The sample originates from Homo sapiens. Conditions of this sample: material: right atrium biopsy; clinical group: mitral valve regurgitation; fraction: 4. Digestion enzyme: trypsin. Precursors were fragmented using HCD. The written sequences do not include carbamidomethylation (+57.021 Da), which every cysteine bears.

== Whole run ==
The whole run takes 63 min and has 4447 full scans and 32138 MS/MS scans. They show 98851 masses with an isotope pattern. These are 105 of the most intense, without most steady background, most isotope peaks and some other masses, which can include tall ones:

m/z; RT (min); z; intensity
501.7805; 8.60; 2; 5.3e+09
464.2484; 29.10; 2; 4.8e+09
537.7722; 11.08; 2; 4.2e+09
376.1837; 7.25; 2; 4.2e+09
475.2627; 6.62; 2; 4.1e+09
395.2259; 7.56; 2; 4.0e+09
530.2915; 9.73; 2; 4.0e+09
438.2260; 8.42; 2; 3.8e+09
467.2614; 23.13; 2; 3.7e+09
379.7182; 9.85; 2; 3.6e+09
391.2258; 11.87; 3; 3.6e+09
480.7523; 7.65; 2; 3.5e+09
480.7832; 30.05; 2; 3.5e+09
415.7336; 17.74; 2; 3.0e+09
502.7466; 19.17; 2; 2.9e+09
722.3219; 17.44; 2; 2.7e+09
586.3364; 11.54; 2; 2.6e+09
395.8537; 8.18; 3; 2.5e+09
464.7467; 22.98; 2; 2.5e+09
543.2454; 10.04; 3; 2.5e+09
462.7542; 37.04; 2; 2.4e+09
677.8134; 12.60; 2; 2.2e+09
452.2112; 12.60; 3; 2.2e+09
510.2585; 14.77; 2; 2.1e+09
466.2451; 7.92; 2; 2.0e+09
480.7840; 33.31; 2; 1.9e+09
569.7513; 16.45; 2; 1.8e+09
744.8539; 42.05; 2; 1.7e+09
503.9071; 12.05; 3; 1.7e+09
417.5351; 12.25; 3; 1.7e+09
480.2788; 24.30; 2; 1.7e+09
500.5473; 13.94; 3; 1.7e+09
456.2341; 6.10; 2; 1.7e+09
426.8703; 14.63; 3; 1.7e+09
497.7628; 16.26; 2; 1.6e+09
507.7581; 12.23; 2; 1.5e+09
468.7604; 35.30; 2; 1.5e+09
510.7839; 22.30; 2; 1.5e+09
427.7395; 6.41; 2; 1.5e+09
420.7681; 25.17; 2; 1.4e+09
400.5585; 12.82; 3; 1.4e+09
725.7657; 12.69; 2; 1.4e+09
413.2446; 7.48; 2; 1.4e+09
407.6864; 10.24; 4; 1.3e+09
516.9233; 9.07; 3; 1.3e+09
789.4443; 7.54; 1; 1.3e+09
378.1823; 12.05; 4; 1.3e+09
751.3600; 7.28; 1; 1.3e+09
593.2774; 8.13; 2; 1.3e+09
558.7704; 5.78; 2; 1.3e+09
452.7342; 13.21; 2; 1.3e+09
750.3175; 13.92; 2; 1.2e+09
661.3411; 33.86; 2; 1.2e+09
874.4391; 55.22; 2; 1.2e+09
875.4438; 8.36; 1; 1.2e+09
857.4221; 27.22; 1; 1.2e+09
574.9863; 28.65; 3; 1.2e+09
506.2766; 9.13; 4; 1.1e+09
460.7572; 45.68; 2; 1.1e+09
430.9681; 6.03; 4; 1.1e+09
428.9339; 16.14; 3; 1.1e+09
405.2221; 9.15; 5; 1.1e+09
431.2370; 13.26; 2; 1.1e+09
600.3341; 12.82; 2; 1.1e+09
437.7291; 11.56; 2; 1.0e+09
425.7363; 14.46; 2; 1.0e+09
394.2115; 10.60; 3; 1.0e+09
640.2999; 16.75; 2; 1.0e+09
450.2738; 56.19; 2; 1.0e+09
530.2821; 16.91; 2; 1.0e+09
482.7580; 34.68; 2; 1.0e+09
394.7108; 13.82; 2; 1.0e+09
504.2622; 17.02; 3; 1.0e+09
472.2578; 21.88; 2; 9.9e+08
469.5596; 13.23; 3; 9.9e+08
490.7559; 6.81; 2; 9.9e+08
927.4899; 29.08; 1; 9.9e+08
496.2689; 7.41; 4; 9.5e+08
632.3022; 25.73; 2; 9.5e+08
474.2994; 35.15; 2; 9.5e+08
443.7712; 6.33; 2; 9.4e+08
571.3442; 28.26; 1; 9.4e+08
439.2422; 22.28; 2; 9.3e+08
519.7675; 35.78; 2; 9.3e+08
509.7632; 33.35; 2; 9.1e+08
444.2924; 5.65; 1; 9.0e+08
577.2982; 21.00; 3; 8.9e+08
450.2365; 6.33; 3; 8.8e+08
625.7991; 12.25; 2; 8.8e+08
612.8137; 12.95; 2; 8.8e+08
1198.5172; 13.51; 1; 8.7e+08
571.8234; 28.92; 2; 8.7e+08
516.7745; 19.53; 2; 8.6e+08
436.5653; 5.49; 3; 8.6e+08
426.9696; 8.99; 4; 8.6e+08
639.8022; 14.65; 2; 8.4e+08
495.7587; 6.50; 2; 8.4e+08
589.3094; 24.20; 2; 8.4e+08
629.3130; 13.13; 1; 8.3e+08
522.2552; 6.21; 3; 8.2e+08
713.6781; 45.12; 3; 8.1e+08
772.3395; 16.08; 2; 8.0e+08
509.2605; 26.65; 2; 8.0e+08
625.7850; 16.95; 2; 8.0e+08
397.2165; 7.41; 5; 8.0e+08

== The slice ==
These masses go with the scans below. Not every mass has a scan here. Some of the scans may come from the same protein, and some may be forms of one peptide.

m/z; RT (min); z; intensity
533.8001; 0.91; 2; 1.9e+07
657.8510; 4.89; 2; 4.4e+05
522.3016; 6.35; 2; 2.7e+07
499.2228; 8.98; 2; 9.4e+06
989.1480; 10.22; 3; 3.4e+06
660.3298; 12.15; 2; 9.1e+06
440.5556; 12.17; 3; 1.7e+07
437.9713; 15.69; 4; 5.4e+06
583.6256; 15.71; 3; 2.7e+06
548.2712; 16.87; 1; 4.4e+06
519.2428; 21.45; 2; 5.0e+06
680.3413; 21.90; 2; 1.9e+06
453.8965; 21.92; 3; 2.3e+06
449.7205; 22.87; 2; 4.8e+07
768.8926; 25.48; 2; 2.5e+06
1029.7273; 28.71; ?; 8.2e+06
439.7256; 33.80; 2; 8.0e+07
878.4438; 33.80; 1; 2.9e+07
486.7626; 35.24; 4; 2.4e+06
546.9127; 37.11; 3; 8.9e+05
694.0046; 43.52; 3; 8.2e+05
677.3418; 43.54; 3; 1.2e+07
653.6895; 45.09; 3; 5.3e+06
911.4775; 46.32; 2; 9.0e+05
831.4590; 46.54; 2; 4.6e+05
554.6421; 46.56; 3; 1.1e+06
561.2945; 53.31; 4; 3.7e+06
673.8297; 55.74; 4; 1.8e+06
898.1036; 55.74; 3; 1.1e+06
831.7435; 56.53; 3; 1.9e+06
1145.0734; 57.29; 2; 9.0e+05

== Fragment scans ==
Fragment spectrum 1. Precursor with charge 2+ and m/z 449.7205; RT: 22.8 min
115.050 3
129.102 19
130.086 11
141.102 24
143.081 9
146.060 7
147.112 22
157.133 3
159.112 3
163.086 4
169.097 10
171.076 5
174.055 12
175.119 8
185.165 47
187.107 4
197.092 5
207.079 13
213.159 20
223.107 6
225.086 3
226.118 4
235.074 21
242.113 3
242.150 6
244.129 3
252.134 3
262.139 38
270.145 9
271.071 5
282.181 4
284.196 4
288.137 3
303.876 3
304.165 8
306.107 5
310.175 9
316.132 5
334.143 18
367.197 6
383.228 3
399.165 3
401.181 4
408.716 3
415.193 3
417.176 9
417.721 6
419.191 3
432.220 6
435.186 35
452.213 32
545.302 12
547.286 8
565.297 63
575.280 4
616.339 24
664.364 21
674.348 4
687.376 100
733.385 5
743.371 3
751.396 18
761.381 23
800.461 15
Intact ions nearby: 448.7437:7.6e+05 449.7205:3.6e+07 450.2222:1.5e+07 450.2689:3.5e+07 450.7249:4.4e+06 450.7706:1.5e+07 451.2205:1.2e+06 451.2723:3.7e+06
Marked peaks: 147.112 y1, 262.139 y2, 452.213 y3, 565.297 y4, 664.364 y5, 751.396 y6, 235.074 b2, 334.143 b3, 129.102 y1-H2O, 130.086 y1-NH3, 244.129 y2-H2O, 435.186 y3-NH3, 547.286 y4-H2O, 733.385 y6-H2O, 367.197 y6-H2O++, 171.076 b2-CH4SO, 270.145 b3-CH4SO, 316.132 b3-H2O, 383.228 b4-CH4SO, 207.079 a2, 417.721 prec-CH4SO++, 419.191 IW[+3.9949]D internal
Proposed sequence: M[+15.9949]SVIW[+3.9949]DK, fairly high

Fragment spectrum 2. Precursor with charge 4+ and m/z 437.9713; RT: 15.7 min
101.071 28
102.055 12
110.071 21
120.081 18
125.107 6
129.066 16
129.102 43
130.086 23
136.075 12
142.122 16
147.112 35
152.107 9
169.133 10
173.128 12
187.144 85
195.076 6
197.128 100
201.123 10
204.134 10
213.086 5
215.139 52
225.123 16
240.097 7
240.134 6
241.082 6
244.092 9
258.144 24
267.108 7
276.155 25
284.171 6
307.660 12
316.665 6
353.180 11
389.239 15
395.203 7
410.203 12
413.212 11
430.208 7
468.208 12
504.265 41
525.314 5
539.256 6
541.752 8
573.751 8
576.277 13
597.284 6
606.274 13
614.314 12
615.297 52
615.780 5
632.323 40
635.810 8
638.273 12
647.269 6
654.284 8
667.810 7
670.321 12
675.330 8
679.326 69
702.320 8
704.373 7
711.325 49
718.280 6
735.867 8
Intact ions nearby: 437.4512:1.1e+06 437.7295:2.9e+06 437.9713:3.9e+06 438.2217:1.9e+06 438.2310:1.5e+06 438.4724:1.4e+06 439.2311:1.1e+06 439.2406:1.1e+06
Marked peaks: 147.112 y1, 276.155 y2, 413.212 y3, 576.277 y4, 704.373 y5, 410.203 y6++, 667.810 y10++, 711.325 y11++, 215.139 b2, 129.102 y1-H2O, 130.086 y1-NH3, 258.144 y2-H2O, 395.203 y3-H2O, 635.810 y10-CH4SO++, 679.326 y11-CH4SO++, 702.320 y11-H2O++, 197.128 b2-H2O, 187.144 a2, 173.128 LS-CO internal, 201.123 LS internal, 213.086 PD internal, 267.108 HE internal, 102.055 imm. E, 110.071 imm. H, 136.075 imm. Y
Proposed sequence: LTLSM[+15.9949]RPDDKYHEK, high

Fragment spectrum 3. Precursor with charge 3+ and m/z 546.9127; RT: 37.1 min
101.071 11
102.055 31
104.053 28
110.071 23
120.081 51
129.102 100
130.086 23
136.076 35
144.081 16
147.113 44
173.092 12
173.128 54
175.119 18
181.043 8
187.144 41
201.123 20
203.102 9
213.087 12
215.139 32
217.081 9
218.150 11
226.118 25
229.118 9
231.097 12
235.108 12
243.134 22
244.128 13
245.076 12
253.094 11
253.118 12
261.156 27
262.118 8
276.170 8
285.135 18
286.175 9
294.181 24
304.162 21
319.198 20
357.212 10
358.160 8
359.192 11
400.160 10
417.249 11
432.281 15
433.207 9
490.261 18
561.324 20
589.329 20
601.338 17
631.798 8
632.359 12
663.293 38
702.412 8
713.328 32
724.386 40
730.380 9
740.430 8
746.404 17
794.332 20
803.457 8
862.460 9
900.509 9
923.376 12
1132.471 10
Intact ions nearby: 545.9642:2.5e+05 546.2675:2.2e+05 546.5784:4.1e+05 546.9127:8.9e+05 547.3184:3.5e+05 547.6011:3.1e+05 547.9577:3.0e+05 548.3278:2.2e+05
Marked peaks: no ion series assigned
Proposed sequence: unknown
Seems to contain ions of: IDKLMIEMDGTENK (3+, m/z 546.27): 147.113 y1, 229.118 b2, 261.156 y2, 357.212 b3, 601.338 b5, 663.293 y6, 794.332 y7, 923.376 y8

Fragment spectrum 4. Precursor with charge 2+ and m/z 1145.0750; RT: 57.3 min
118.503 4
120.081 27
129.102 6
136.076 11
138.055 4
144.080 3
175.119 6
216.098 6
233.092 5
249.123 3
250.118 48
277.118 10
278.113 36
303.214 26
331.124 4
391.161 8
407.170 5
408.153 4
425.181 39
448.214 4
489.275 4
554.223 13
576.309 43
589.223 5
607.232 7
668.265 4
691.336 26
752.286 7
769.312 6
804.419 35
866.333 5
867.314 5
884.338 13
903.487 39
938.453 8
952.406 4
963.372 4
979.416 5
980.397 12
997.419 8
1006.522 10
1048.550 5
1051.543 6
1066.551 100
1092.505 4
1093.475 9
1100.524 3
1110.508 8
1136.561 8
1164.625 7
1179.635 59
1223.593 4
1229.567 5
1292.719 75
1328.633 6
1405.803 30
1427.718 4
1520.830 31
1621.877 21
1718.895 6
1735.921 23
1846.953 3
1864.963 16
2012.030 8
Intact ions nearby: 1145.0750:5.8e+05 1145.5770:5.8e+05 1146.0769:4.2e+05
Marked peaks: 303.214 y2, 489.275 y4, 576.309 y5, 691.336 y6, 804.419 y7, 903.487 y8, 1066.551 y9, 1179.635 y10, 1292.719 y11, 1405.803 y12, 1520.830 y13, 1621.877 y14, 1735.921 y15, 1864.963 y16, 2012.030 y17, 1006.522 y17++, 278.113 b2, 425.181 b3, 554.223 b4, 668.265 b5, 769.312 b6, 884.338 b7, 997.419 b8, 1110.508 b9, 1223.593 b10, 129.102 y1-H2O, 1048.550 y9-H2O, 1718.895 y15-NH3, 1846.953 y16-H2O, 407.170 b3-H2O, 408.153 b3-NH3, 752.286 b6-NH3, 866.333 b7-H2O, 867.314 b7-NH3, 979.416 b8-H2O, 980.397 b8-NH3, 1092.505 b9-H2O, 1093.475 b9-NH3, 250.118 a2, 1136.561 prec-NH3++, 216.098 NT internal, 249.123 FE-CO internal, 277.118 FE internal, 331.124 NTD internal, 391.161 FEN internal, 120.081 imm. F, 136.076 imm. Y
Proposed sequence: NYFENTDILIYVIDSADRK, high

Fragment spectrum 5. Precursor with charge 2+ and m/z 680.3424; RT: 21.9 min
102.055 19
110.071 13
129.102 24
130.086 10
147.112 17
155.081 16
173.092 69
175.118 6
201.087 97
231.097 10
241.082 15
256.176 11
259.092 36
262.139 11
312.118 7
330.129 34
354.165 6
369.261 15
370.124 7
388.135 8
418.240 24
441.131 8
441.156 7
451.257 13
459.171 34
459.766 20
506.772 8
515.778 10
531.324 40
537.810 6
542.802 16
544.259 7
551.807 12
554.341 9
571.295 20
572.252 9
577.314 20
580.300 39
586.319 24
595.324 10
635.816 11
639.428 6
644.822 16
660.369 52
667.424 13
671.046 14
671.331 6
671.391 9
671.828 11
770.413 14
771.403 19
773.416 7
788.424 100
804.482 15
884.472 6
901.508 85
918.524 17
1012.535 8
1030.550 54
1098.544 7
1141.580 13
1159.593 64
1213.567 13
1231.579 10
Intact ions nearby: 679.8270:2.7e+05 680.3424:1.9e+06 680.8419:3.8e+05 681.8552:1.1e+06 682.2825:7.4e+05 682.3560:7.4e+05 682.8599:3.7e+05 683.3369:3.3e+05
Marked peaks: 147.112 y1, 262.139 y2, 418.240 y3, 531.324 y4, 660.369 y5, 788.424 y6, 901.508 y7, 451.257 y7++, 1030.550 y8, 515.778 y8++, 1159.593 y9, 580.300 y9++, 644.822 y10++, 201.087 b2, 330.129 b3, 459.171 b4, 572.252 b5, 1098.544 b9, 1213.567 b10, 129.102 y1-H2O, 130.086 y1-NH3, 770.413 y6-H2O, 771.403 y6-NH3, 1012.535 y8-H2O, 506.772 y8-H2O++, 1141.580 y9-H2O, 571.295 y9-H2O++, 635.816 y10-H2O++, 312.118 b3-H2O, 441.156 b4-H2O, 173.092 a2, 544.259 a5, 671.331 prec-H2O++, 671.828 prec-NH3++, 231.097 EE-CO internal, 241.082 EE-H2O internal, 259.092 EE internal, 370.124 EEE-H2O internal, 388.135 EEE internal, 102.055 imm. E
Proposed sequence: AEEELQELRDK, high

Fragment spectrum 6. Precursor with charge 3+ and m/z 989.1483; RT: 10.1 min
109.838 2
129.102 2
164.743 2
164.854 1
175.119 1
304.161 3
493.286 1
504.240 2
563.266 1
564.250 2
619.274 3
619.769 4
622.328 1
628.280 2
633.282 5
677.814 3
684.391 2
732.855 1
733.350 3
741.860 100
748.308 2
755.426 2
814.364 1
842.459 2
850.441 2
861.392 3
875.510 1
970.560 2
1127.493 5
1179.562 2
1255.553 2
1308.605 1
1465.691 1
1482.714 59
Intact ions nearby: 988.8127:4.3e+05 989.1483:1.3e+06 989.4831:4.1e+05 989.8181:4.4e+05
Marked peaks: no ion series assigned
Proposed sequence: no peptide assigned

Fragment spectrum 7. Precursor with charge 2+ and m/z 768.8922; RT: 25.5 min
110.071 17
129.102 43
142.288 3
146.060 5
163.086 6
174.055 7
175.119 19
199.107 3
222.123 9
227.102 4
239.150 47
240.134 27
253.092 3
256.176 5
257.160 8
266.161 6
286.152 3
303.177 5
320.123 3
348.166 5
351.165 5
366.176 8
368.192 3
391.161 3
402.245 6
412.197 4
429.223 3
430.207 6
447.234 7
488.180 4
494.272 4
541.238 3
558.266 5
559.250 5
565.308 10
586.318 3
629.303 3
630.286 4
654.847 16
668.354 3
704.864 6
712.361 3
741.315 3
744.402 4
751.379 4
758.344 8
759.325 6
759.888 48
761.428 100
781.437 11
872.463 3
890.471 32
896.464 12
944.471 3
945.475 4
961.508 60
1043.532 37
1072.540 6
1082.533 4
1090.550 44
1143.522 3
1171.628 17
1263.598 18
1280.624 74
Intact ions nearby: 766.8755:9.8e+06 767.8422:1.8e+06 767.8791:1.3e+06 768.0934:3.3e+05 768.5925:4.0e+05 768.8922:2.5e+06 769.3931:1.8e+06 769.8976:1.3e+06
Marked peaks: 175.119 y1, 303.177 y2, 402.245 y3, 565.308 y4, 761.428 y6, 890.471 y7, 961.508 y8, 1090.550 y9, 1280.624 y10, 704.864 y11++, 257.160 b2, 447.234 b3, 286.152 y2-NH3, 744.402 y6-NH3, 872.463 y7-H2O, 1072.540 y9-H2O, 1263.598 y10-NH3, 239.150 b2-H2O, 240.134 b2-NH3, 429.223 b3-H2O, 430.207 b3-NH3, 558.266 b4-H2O, 559.250 b4-NH3, 629.303 b5-H2O, 630.286 b5-NH3, 758.344 b6-H2O, 759.325 b6-NH3, 759.888 prec-H2O++, 199.107 EP-CO internal, 227.102 EP internal, 320.123 W[+3.9949]E internal, 391.161 W[+3.9949]EA internal
Proposed sequence: QKW[+3.9949]EAEPVYVQR, fairly high

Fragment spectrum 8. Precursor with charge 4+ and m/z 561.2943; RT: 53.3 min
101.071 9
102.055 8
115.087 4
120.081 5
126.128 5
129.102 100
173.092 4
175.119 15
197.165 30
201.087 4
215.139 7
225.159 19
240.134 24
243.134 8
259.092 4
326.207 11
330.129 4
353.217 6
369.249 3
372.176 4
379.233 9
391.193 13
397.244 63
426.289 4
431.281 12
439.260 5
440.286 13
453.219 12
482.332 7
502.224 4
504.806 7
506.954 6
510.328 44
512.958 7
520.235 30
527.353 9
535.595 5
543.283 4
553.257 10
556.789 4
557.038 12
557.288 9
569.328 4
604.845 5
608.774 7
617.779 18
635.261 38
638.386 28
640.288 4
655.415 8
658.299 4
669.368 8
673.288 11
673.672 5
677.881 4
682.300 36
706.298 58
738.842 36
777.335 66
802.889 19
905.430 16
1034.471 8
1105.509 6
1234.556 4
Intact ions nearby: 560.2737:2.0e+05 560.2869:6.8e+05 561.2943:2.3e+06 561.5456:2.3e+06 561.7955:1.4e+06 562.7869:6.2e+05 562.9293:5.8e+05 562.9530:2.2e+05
Marked peaks: no ion series assigned
Proposed sequence: unknown

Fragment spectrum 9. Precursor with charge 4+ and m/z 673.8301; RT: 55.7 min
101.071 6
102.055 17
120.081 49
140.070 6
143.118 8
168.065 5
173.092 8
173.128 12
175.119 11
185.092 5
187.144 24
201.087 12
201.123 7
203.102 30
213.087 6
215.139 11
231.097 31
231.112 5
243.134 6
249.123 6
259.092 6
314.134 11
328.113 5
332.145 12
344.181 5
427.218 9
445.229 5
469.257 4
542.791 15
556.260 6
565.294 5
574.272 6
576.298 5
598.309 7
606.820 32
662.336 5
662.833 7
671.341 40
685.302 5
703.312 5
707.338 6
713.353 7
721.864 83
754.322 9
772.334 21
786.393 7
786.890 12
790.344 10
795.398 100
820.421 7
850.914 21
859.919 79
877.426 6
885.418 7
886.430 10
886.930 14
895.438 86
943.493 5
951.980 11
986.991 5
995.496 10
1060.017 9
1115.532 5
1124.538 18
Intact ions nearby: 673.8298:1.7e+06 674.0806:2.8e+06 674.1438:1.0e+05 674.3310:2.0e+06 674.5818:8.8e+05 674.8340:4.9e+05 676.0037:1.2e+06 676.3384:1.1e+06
Marked peaks: 175.119 y1, 469.257 y7++, 542.791 y8++, 606.820 y9++, 671.341 y10++, 721.864 y11++, 795.398 y12++, 859.919 y13++, 895.438 y14++, 951.980 y15++, 995.496 y16++, 1060.017 y17++, 231.097 b2, 332.145 b3, 445.229 b4, 574.272 b5, 703.312 b6, 790.344 b7, 565.294 y4-NH3, 598.309 y9-NH3++, 662.336 y10-H2O++, 662.833 y10-NH3++, 713.353 y11-NH3++, 786.393 y12-H2O++, 786.890 y12-NH3++, 850.914 y13-H2O++, 886.430 y14-H2O++, 886.930 y14-NH3++, 986.991 y16-NH3++, 213.087 b2-H2O, 314.134 b3-H2O, 427.218 b4-H2O, 556.260 b5-H2O, 685.302 b6-H2O, 772.334 b7-H2O, 885.418 b8-H2O, 203.102 a2, 173.092 AE-CO internal, 173.128 SL-CO internal, 187.144 TI-CO internal, 201.087 AE internal, 201.123 SL internal, 215.139 TI internal, 231.112 FT-H2O internal, 243.134 IE internal, 249.123 FT internal, 259.092 EE internal, 344.181 ETI internal, 101.071 imm. Q, 102.055 imm. E, 120.081 imm. F
Proposed sequence: TETIEESLAEFTEQFNQLHNRR, high

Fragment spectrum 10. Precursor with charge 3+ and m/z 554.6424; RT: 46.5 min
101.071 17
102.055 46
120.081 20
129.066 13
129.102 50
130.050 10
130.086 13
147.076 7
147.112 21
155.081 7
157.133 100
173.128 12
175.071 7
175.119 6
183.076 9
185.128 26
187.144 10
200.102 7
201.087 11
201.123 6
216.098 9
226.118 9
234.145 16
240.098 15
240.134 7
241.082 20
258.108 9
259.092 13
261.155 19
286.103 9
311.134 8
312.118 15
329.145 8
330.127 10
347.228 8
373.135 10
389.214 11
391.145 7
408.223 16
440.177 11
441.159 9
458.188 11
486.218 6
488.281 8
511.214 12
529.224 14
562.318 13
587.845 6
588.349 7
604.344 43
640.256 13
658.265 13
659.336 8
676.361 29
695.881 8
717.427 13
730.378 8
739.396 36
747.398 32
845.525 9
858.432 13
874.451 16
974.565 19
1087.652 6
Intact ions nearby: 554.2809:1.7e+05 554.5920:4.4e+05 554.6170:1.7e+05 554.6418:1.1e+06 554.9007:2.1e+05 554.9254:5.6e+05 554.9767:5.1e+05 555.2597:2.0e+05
Marked peaks: 147.112 y1, 261.155 y2, 408.223 y3, 604.344 y5, 717.427 y6, 845.525 y7, 974.565 y8, 1087.652 y9, 587.845 y10++, 695.881 y12++, 739.396 y13++, 185.128 b2, 129.102 y1-H2O, 130.086 y1-NH3, 157.133 a2, 391.145 SSES internal, 102.055 imm. E, 120.081 imm. F, 588.349 y10++ M+1
Proposed sequence: ALSSESIEKLPVFNK, high
Likely interfering peptide: QAEEAEEQANTNLSK (3+, m/z 554.59): 200.102 b2, 234.145 y2, 329.145 b3, 347.228 y3, 458.188 b4, 529.224 b5, 562.318 y5, 658.265 b6, 676.361 y6, 747.398 y7

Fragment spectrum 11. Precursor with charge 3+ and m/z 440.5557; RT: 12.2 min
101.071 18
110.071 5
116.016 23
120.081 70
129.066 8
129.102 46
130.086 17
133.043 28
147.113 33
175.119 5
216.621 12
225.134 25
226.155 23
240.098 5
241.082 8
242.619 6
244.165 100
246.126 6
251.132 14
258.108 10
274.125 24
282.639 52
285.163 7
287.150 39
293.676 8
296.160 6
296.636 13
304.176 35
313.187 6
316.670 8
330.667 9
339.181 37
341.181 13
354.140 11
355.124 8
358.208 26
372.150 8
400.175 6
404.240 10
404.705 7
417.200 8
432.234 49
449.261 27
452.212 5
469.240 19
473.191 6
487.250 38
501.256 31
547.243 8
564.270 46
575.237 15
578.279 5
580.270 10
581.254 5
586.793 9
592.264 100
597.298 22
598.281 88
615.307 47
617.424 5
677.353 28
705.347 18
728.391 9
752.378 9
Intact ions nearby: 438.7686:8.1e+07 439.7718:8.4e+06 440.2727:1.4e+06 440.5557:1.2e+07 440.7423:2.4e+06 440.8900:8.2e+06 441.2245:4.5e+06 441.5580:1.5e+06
Marked peaks: 147.113 y1, 244.165 y2, 358.208 y3, 487.250 y4, 615.307 y5, 728.391 y6, 586.793 y9++, 304.176 b2, 432.234 b3, 216.621 b3++, 592.264 b4, 296.636 b4++, 705.347 b5, 129.102 y1-H2O, 130.086 y1-NH3, 226.155 y2-H2O, 341.181 y3-NH3, 469.240 y4-H2O, 597.298 y5-H2O, 598.281 y5-NH3, 287.150 b2-NH3, 575.237 b4-NH3, 404.240 a3, 564.270 a4, 677.353 a5, 240.098 QE-H2O internal, 258.108 QE internal, 354.140 QEN-H2O internal, 372.150 QEN internal, 101.071 imm. Q, 120.081 imm. F, 133.043 imm. C(cam)
Proposed sequence: FRQCLQENPK, high

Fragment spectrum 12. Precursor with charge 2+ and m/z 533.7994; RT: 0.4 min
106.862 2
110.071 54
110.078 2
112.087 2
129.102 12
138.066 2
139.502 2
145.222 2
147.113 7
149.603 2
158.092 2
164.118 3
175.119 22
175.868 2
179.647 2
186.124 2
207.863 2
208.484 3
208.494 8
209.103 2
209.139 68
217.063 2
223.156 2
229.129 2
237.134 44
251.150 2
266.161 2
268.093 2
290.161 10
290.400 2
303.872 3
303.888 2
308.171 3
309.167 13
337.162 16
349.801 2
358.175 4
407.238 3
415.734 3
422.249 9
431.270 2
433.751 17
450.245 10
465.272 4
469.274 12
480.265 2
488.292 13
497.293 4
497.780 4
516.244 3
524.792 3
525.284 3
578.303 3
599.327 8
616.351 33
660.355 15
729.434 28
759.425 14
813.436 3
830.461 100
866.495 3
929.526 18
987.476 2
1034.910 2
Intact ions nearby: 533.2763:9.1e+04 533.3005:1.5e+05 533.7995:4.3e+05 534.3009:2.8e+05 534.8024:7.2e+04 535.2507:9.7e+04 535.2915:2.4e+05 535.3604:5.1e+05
Marked peaks: 175.119 y1, 497.293 y4, 660.355 y5, 759.425 y6, 830.461 y7, 415.734 y7++, 929.526 y8, 465.272 y8++, 237.134 b2, 308.171 b3, 407.238 b4, 158.092 y1-NH3, 480.265 y4-NH3, 813.436 y7-NH3, 290.161 b3-H2O, 209.139 a2, 524.792 prec-H2O++, 525.284 prec-NH3++, 186.124 KG internal, 266.161 HK internal, 110.071 imm. H, 112.087 imm. R-NH3
Proposed sequence: HVAVYHKGR, high
Likely interfering peptide: AGAHLQGGAKR (2+, m/z 533.30): 337.162 b4, 431.270 y4, 450.245 b5, 488.292 y5, 578.303 b6, 616.351 y6, 729.434 y7, 866.495 y8

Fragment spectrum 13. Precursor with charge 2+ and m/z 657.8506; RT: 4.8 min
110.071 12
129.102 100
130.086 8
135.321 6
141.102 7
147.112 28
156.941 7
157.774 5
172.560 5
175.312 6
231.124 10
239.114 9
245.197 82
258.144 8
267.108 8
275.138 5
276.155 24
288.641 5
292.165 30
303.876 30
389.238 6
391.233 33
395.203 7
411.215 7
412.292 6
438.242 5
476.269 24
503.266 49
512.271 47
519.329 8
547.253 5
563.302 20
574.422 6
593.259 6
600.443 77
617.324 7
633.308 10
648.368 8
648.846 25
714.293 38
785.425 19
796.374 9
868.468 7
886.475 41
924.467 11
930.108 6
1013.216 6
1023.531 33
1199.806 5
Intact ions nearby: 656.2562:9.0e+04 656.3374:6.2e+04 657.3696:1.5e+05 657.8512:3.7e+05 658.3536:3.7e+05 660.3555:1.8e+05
Marked peaks: 147.112 y1, 391.233 y3, 519.329 y4, 648.368 y5, 785.425 y6, 886.475 y7, 1023.531 y8, 512.271 y8++, 292.165 b2, 796.374 b6, 924.467 b7, 129.102 y1-H2O, 130.086 y1-NH3, 868.468 y7-H2O, 503.266 y8-H2O++, 275.138 b2-NH3, 411.215 b3-H2O, 648.846 prec-H2O++, 239.114 HT internal, 258.144 EK internal, 267.108 HE internal, 395.203 HEK internal, 110.071 imm. H
Proposed sequence: YKHTHEKPFK, high

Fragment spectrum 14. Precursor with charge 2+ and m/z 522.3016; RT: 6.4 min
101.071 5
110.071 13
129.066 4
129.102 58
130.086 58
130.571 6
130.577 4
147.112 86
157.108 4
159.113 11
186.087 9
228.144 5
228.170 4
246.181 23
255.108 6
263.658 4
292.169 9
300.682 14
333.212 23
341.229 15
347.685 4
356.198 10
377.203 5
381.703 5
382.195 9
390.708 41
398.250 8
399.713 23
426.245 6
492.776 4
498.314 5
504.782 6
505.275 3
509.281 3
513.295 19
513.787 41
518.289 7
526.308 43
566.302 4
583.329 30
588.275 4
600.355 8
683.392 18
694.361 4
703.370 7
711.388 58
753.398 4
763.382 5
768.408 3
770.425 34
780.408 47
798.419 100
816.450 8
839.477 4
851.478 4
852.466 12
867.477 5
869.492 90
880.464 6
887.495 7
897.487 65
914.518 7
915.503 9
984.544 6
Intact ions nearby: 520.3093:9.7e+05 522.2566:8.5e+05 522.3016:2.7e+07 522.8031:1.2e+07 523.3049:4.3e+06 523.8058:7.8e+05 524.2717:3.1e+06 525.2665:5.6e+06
Marked peaks: 147.112 y1, 246.181 y2, 333.212 y3, 518.289 y5, 703.370 y7, 816.450 y8, 887.495 y9, 228.144 b2, 341.229 b3, 398.250 b4, 526.308 b5, 263.658 b5++, 583.329 b6, 292.169 b6++, 711.388 b7, 356.198 b7++, 798.419 b8, 399.713 b8++, 897.487 b9, 129.102 y1-H2O, 130.086 y1-NH3, 228.170 y2-H2O, 509.281 b5-NH3, 566.302 b6-NH3, 694.361 b7-NH3, 347.685 b7-NH3++, 780.408 b8-H2O, 390.708 b8-H2O++, 880.464 b9-NH3, 498.314 a5, 683.392 a7, 770.425 a8, 869.492 a9, 513.295 prec-H2O++, 513.787 prec-NH3++, 186.087 GQ internal, 101.071 imm. Q
Proposed sequence: RALGQGQSVK, high

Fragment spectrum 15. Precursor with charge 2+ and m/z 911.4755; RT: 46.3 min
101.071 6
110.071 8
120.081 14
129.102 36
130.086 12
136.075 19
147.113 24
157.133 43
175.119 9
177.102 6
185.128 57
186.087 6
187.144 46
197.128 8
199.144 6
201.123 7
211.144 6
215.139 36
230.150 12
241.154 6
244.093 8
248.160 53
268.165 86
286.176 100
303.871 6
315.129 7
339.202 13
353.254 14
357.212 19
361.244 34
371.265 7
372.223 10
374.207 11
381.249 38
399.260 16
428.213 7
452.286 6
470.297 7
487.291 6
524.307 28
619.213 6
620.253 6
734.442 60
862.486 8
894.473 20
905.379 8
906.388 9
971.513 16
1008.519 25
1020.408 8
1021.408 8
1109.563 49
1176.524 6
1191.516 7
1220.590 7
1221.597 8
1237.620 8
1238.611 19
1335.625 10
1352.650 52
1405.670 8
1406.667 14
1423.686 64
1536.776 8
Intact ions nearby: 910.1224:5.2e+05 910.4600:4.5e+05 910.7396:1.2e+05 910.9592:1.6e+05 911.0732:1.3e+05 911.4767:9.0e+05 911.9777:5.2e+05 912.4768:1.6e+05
Marked peaks: 147.113 y1, 248.160 y2, 361.244 y3, 524.307 y4, 734.442 y6, 894.473 y7, 1008.519 y8, 1109.563 y9, 1238.611 y10, 1352.650 y11, 1423.686 y12, 1536.776 y13, 185.128 b2, 286.176 b3, 399.260 b4, 470.297 b5, 129.102 y1-H2O, 130.086 y1-NH3, 230.150 y2-H2O, 1220.590 y10-H2O, 1335.625 y11-NH3, 1405.670 y12-H2O, 1406.667 y12-NH3, 268.165 b3-H2O, 381.249 b4-H2O, 452.286 b5-H2O, 157.133 a2, 371.265 a4, 186.087 AN internal, 187.144 IT-CO internal, 197.128 IT-H2O internal, 211.144 PL internal, 215.139 IT internal, 244.093 NQ[+0.9840] internal, 315.129 ANQ[+0.9840] internal, 374.207 PLY internal, 428.213 IANQ[+0.9840] internal, 487.291 PLYI internal, 136.075 imm. Y, 1221.597 y10-H2O M+1
Proposed sequence: AITIANQ[+0.9840]TNCPLYITK, fairly high; or AITIAN[+0.9840]QTNCPLYITK, very low
These differ only in where the modification sits.

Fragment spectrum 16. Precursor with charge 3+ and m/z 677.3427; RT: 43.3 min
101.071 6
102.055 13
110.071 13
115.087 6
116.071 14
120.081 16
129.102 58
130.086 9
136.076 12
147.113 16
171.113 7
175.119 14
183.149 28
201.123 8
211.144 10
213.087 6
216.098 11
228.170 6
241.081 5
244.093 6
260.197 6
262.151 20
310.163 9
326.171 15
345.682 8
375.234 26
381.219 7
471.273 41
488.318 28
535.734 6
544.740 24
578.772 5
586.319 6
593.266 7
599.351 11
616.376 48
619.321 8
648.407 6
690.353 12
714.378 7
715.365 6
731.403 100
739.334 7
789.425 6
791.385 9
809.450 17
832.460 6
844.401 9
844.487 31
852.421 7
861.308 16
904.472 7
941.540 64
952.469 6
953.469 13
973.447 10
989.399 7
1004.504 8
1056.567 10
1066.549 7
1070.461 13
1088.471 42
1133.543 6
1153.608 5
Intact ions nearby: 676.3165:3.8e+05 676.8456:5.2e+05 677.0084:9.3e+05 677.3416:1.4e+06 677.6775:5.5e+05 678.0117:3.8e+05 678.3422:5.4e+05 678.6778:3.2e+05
Marked peaks: no ion series assigned
Proposed sequence: unknown

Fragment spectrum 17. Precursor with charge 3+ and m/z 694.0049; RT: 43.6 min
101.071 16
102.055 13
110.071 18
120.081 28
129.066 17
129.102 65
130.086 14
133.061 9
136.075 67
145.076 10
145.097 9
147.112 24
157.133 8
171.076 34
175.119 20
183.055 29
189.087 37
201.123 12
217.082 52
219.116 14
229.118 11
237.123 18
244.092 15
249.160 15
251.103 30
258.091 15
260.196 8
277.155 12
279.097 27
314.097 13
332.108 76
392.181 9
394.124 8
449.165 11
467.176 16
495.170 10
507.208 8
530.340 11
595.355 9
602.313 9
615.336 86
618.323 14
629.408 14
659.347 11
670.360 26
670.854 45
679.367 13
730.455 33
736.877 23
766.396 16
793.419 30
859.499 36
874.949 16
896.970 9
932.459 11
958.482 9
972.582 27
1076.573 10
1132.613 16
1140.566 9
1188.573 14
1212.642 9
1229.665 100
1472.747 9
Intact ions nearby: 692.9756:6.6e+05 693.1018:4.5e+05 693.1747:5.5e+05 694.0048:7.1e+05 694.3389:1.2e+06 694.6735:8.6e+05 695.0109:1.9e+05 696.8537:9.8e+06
Marked peaks: 147.112 y1, 260.196 y2, 530.340 y4, 629.408 y5, 730.455 y6, 859.499 y7, 972.582 y8, 1132.613 y9, 1229.665 y10, 615.336 y10++, 679.367 y11++, 1472.747 y12, 736.877 y12++, 793.419 y13++, 874.949 y14++, 932.459 y15++, 217.082 b2, 332.108 b3, 495.170 b4, 129.102 y1-H2O, 130.086 y1-NH3, 1212.642 y10-NH3, 670.360 y11-H2O++, 670.854 y11-NH3++, 314.097 b3-H2O, 189.087 a2, 467.176 a4, 201.123 TV internal, 229.118 LD internal, 244.092 DQ internal, 249.160 YL-CO internal, 251.103 DY-CO internal, 258.091 PC internal, 277.155 YL internal, 279.097 DY internal, 392.181 DYL internal, 394.124 DDY internal, 507.208 DDYL internal, 101.071 imm. Q, 102.055 imm. E, 136.075 imm. Y
Proposed sequence: TDDYLDQPCLETVNRIK, high

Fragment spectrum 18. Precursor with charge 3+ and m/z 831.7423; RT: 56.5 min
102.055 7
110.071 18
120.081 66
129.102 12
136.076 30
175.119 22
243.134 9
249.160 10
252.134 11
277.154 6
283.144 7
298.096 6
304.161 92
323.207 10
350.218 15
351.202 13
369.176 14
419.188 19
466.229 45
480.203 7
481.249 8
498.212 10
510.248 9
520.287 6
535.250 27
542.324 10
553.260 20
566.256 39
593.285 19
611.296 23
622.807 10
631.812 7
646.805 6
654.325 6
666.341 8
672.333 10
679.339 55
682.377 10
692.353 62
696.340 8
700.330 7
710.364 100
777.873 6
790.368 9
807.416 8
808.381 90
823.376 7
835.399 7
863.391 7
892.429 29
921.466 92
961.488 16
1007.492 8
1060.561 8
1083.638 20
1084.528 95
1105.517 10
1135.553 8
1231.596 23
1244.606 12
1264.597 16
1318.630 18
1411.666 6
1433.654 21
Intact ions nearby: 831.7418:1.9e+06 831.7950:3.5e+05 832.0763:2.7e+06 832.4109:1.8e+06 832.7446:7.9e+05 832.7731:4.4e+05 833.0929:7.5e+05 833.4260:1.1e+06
Marked peaks: 175.119 y1, 304.161 y2, 419.188 y3, 566.256 y4, 679.339 y5, 808.381 y6, 921.466 y7, 1084.528 y8, 1231.596 y9, 1318.630 y10, 1433.654 y11, 892.429 y15++, 350.218 b3, 510.248 b4, 611.296 b5, 710.364 b6, 807.416 b7, 961.488 b9, 481.249 b9++, 1060.561 b10, 631.812 b12++, 790.368 y6-H2O, 593.285 b5-H2O, 692.353 b6-H2O, 1244.606 b12-H2O, 622.807 b12-H2O++, 696.340 b13-H2O++, 777.873 b14-H2O++, 243.134 LE internal, 249.160 YL-CO internal, 252.134 PPG internal, 277.154 YL internal, 298.096 HC internal, 351.202 VPPG internal, 369.176 PGVD internal, 466.229 PPGVD internal, 498.212 HCTV internal, 553.260 FYLE internal, 102.055 imm. E, 110.071 imm. H, 120.081 imm. F, 136.076 imm. Y
Proposed sequence: VIHCTVPPGVDSFYLEIFDER, high

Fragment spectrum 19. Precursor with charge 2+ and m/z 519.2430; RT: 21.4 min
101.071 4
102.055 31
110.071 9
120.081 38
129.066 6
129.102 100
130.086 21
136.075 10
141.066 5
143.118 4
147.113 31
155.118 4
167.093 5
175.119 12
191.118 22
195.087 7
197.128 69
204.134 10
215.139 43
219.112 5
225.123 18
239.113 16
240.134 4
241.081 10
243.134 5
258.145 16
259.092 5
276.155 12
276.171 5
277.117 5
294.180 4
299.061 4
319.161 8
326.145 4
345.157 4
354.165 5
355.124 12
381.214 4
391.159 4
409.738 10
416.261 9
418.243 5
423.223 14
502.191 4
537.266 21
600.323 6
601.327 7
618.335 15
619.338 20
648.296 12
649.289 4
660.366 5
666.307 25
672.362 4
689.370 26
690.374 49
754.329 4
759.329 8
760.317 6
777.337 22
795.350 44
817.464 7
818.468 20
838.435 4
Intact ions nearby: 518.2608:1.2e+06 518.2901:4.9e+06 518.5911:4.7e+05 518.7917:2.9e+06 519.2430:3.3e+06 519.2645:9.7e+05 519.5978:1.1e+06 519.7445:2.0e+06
Marked peaks: 147.113 y1, 276.155 y2, 423.223 y3, 537.266 y4, 666.307 y5, 795.350 y6, 243.134 b2, 129.102 y1-H2O, 130.086 y1-NH3, 258.145 y2-H2O, 648.296 y5-H2O, 777.337 y6-H2O, 225.123 b2-H2O, 354.165 b3-H2O, 102.055 a1, 215.139 a2, 391.159 ENF internal, 120.081 imm. F
Proposed sequence: ELEENFEK, high

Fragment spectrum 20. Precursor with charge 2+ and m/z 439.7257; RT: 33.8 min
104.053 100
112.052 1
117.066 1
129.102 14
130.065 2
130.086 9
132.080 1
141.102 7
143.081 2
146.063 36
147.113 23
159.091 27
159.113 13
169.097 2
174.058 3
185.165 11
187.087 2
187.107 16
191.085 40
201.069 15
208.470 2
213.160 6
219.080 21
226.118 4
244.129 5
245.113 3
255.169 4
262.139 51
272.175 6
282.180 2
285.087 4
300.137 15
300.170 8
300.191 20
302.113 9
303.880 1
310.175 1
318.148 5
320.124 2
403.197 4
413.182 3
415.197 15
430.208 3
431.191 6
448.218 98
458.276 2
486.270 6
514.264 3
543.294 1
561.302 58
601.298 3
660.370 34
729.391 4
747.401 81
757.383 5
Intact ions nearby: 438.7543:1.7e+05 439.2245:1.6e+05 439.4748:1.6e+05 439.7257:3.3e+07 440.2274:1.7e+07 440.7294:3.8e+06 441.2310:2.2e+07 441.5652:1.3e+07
Marked peaks: 147.113 y1, 262.139 y2, 448.218 y3, 561.302 y4, 660.370 y5, 747.401 y6, 219.080 b2, 318.148 b3, 129.102 y1-H2O, 130.086 y1-NH3, 244.129 y2-H2O, 245.113 y2-NH3, 430.208 y3-H2O, 431.191 y3-NH3, 543.294 y4-H2O, 729.391 y6-H2O, 201.069 b2-H2O, 300.137 b3-H2O, 191.085 a2, 159.113 SV-CO internal, 169.097 SV-H2O internal, 185.165 VI-CO internal, 187.107 SV internal, 213.160 VI internal, 272.175 IW-CO internal, 282.180 SVI-H2O internal, 300.170 IW internal, 300.191 SVI internal, 302.113 WD internal, 415.197 IWD internal, 486.270 SVIW internal, 514.264 VIWD internal, 104.053 imm. M, 159.091 imm. W
Proposed sequence: MSVIWDK, high

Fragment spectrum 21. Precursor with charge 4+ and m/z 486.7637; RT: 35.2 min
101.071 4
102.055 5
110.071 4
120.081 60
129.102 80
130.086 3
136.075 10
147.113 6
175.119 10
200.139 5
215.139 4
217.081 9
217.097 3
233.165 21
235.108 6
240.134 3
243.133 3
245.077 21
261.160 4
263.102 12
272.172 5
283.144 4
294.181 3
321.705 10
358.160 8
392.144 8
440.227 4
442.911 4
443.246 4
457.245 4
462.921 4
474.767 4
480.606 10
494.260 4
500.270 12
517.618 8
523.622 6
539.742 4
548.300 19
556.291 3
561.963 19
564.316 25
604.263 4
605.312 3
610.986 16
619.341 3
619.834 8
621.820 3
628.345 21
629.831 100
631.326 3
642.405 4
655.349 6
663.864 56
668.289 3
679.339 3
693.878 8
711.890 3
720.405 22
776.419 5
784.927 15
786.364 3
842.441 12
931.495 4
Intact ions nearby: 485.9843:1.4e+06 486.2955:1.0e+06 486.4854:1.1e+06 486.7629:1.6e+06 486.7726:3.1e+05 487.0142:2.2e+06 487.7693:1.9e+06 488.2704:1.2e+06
Marked peaks: 175.119 y1, 272.172 y2, 642.405 y5, 321.705 y5++, 500.270 y8++, 564.316 y9++, 628.345 y10++, 663.864 y11++, 442.911 y11+++, 720.405 y12++, 480.606 y12+++, 784.927 y13++, 523.622 y13+++, 842.441 y14++, 561.963 y14+++, 610.986 y15+++, 261.160 b2, 619.341 y10-H2O++, 619.834 y10-NH3++, 655.349 y11-NH3++, 711.890 y12-NH3++, 776.419 y13-NH3++, 233.165 a2, 215.139 LT internal, 217.081 DE-CO internal, 235.108 FD-CO internal, 243.133 EL internal, 245.077 DE internal, 263.102 FD internal, 358.160 DEL internal, 392.144 FDE internal, 101.071 imm. Q, 102.055 imm. E, 120.081 imm. F, 443.246 y11+++ M+1
Proposed sequence: LFDELAQKQNDLTRPR, high

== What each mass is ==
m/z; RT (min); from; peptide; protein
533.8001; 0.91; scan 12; HVAVYHKGR; CPT1B
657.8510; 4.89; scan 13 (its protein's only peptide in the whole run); YKHTHEKPFK; CTCFL (or a close relative) (rests on one peptide)
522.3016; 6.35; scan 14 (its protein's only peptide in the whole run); RALGQGQSVK; NMNAT3 (rests on one peptide)
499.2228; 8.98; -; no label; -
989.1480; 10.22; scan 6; no label; -
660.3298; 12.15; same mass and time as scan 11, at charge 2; FRQCLQENPK; PITRM1
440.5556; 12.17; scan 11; FRQCLQENPK; PITRM1
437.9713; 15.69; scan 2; LTLSM[+15.9949]RPDDKYHEK; PITRM1
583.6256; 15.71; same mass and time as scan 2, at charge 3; LTLSM[+15.9949]RPDDKYHEK; PITRM1
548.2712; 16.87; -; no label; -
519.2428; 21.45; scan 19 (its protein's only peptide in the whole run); ELEENFEK; MTUS2 (rests on one peptide)
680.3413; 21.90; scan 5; AEEELQELRDK; FILIP1
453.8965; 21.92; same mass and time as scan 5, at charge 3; AEEELQELRDK; FILIP1
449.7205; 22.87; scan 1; M[+15.9949]SVIW[+3.9949]DK; DPYSL2 (or a close relative)
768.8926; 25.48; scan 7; QKW[+3.9949]EAEPVYVQR; AZGP1
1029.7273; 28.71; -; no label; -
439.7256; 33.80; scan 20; MSVIWDK; DPYSL2 (or a close relative)
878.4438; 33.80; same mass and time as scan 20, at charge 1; MSVIWDK; DPYSL2 (or a close relative)
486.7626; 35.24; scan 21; LFDELAQKQNDLTRPR; AFG1L
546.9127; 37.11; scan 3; no label; -
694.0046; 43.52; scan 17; TDDYLDQPCLETVNRIK; GDI1
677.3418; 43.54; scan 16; no label; -
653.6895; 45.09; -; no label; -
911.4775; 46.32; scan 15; AITIANQ[+0.9840]TNCPLYITK (site uncertain); DPYSL2
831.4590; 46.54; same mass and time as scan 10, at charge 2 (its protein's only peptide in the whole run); ALSSESIEKLPVFNK; PDK4 (rests on one peptide)
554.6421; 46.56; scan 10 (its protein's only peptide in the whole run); ALSSESIEKLPVFNK; PDK4 (rests on one peptide)
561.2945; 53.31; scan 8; no label; -
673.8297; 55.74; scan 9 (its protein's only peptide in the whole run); TETIEESLAEFTEQFNQLHNRR; CDK18 (rests on one peptide)
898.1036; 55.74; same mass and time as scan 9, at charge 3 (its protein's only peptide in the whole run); TETIEESLAEFTEQFNQLHNRR; CDK18 (rests on one peptide)
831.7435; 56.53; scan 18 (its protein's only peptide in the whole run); VIHCTVPPGVDSFYLEIFDER; TOLLIP (rests on one peptide)
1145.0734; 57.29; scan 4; NYFENTDILIYVIDSADRK; ARL3

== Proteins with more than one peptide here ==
- Scans 1, 15 and 20: 2 peptides of Dihydropyrimidinase-related protein 2 (DPYSL2, Q16555). These scans cover residues 239-254 and 362-368 of its 572 residues. 1 of the peptides could also come from a close relative.
- Scans 2 and 11: 2 peptides of Presequence protease, mitochondrial (PITRM1, Q5JRX3). These scans cover residues 474-483 and 500-513 of its 1037 residues.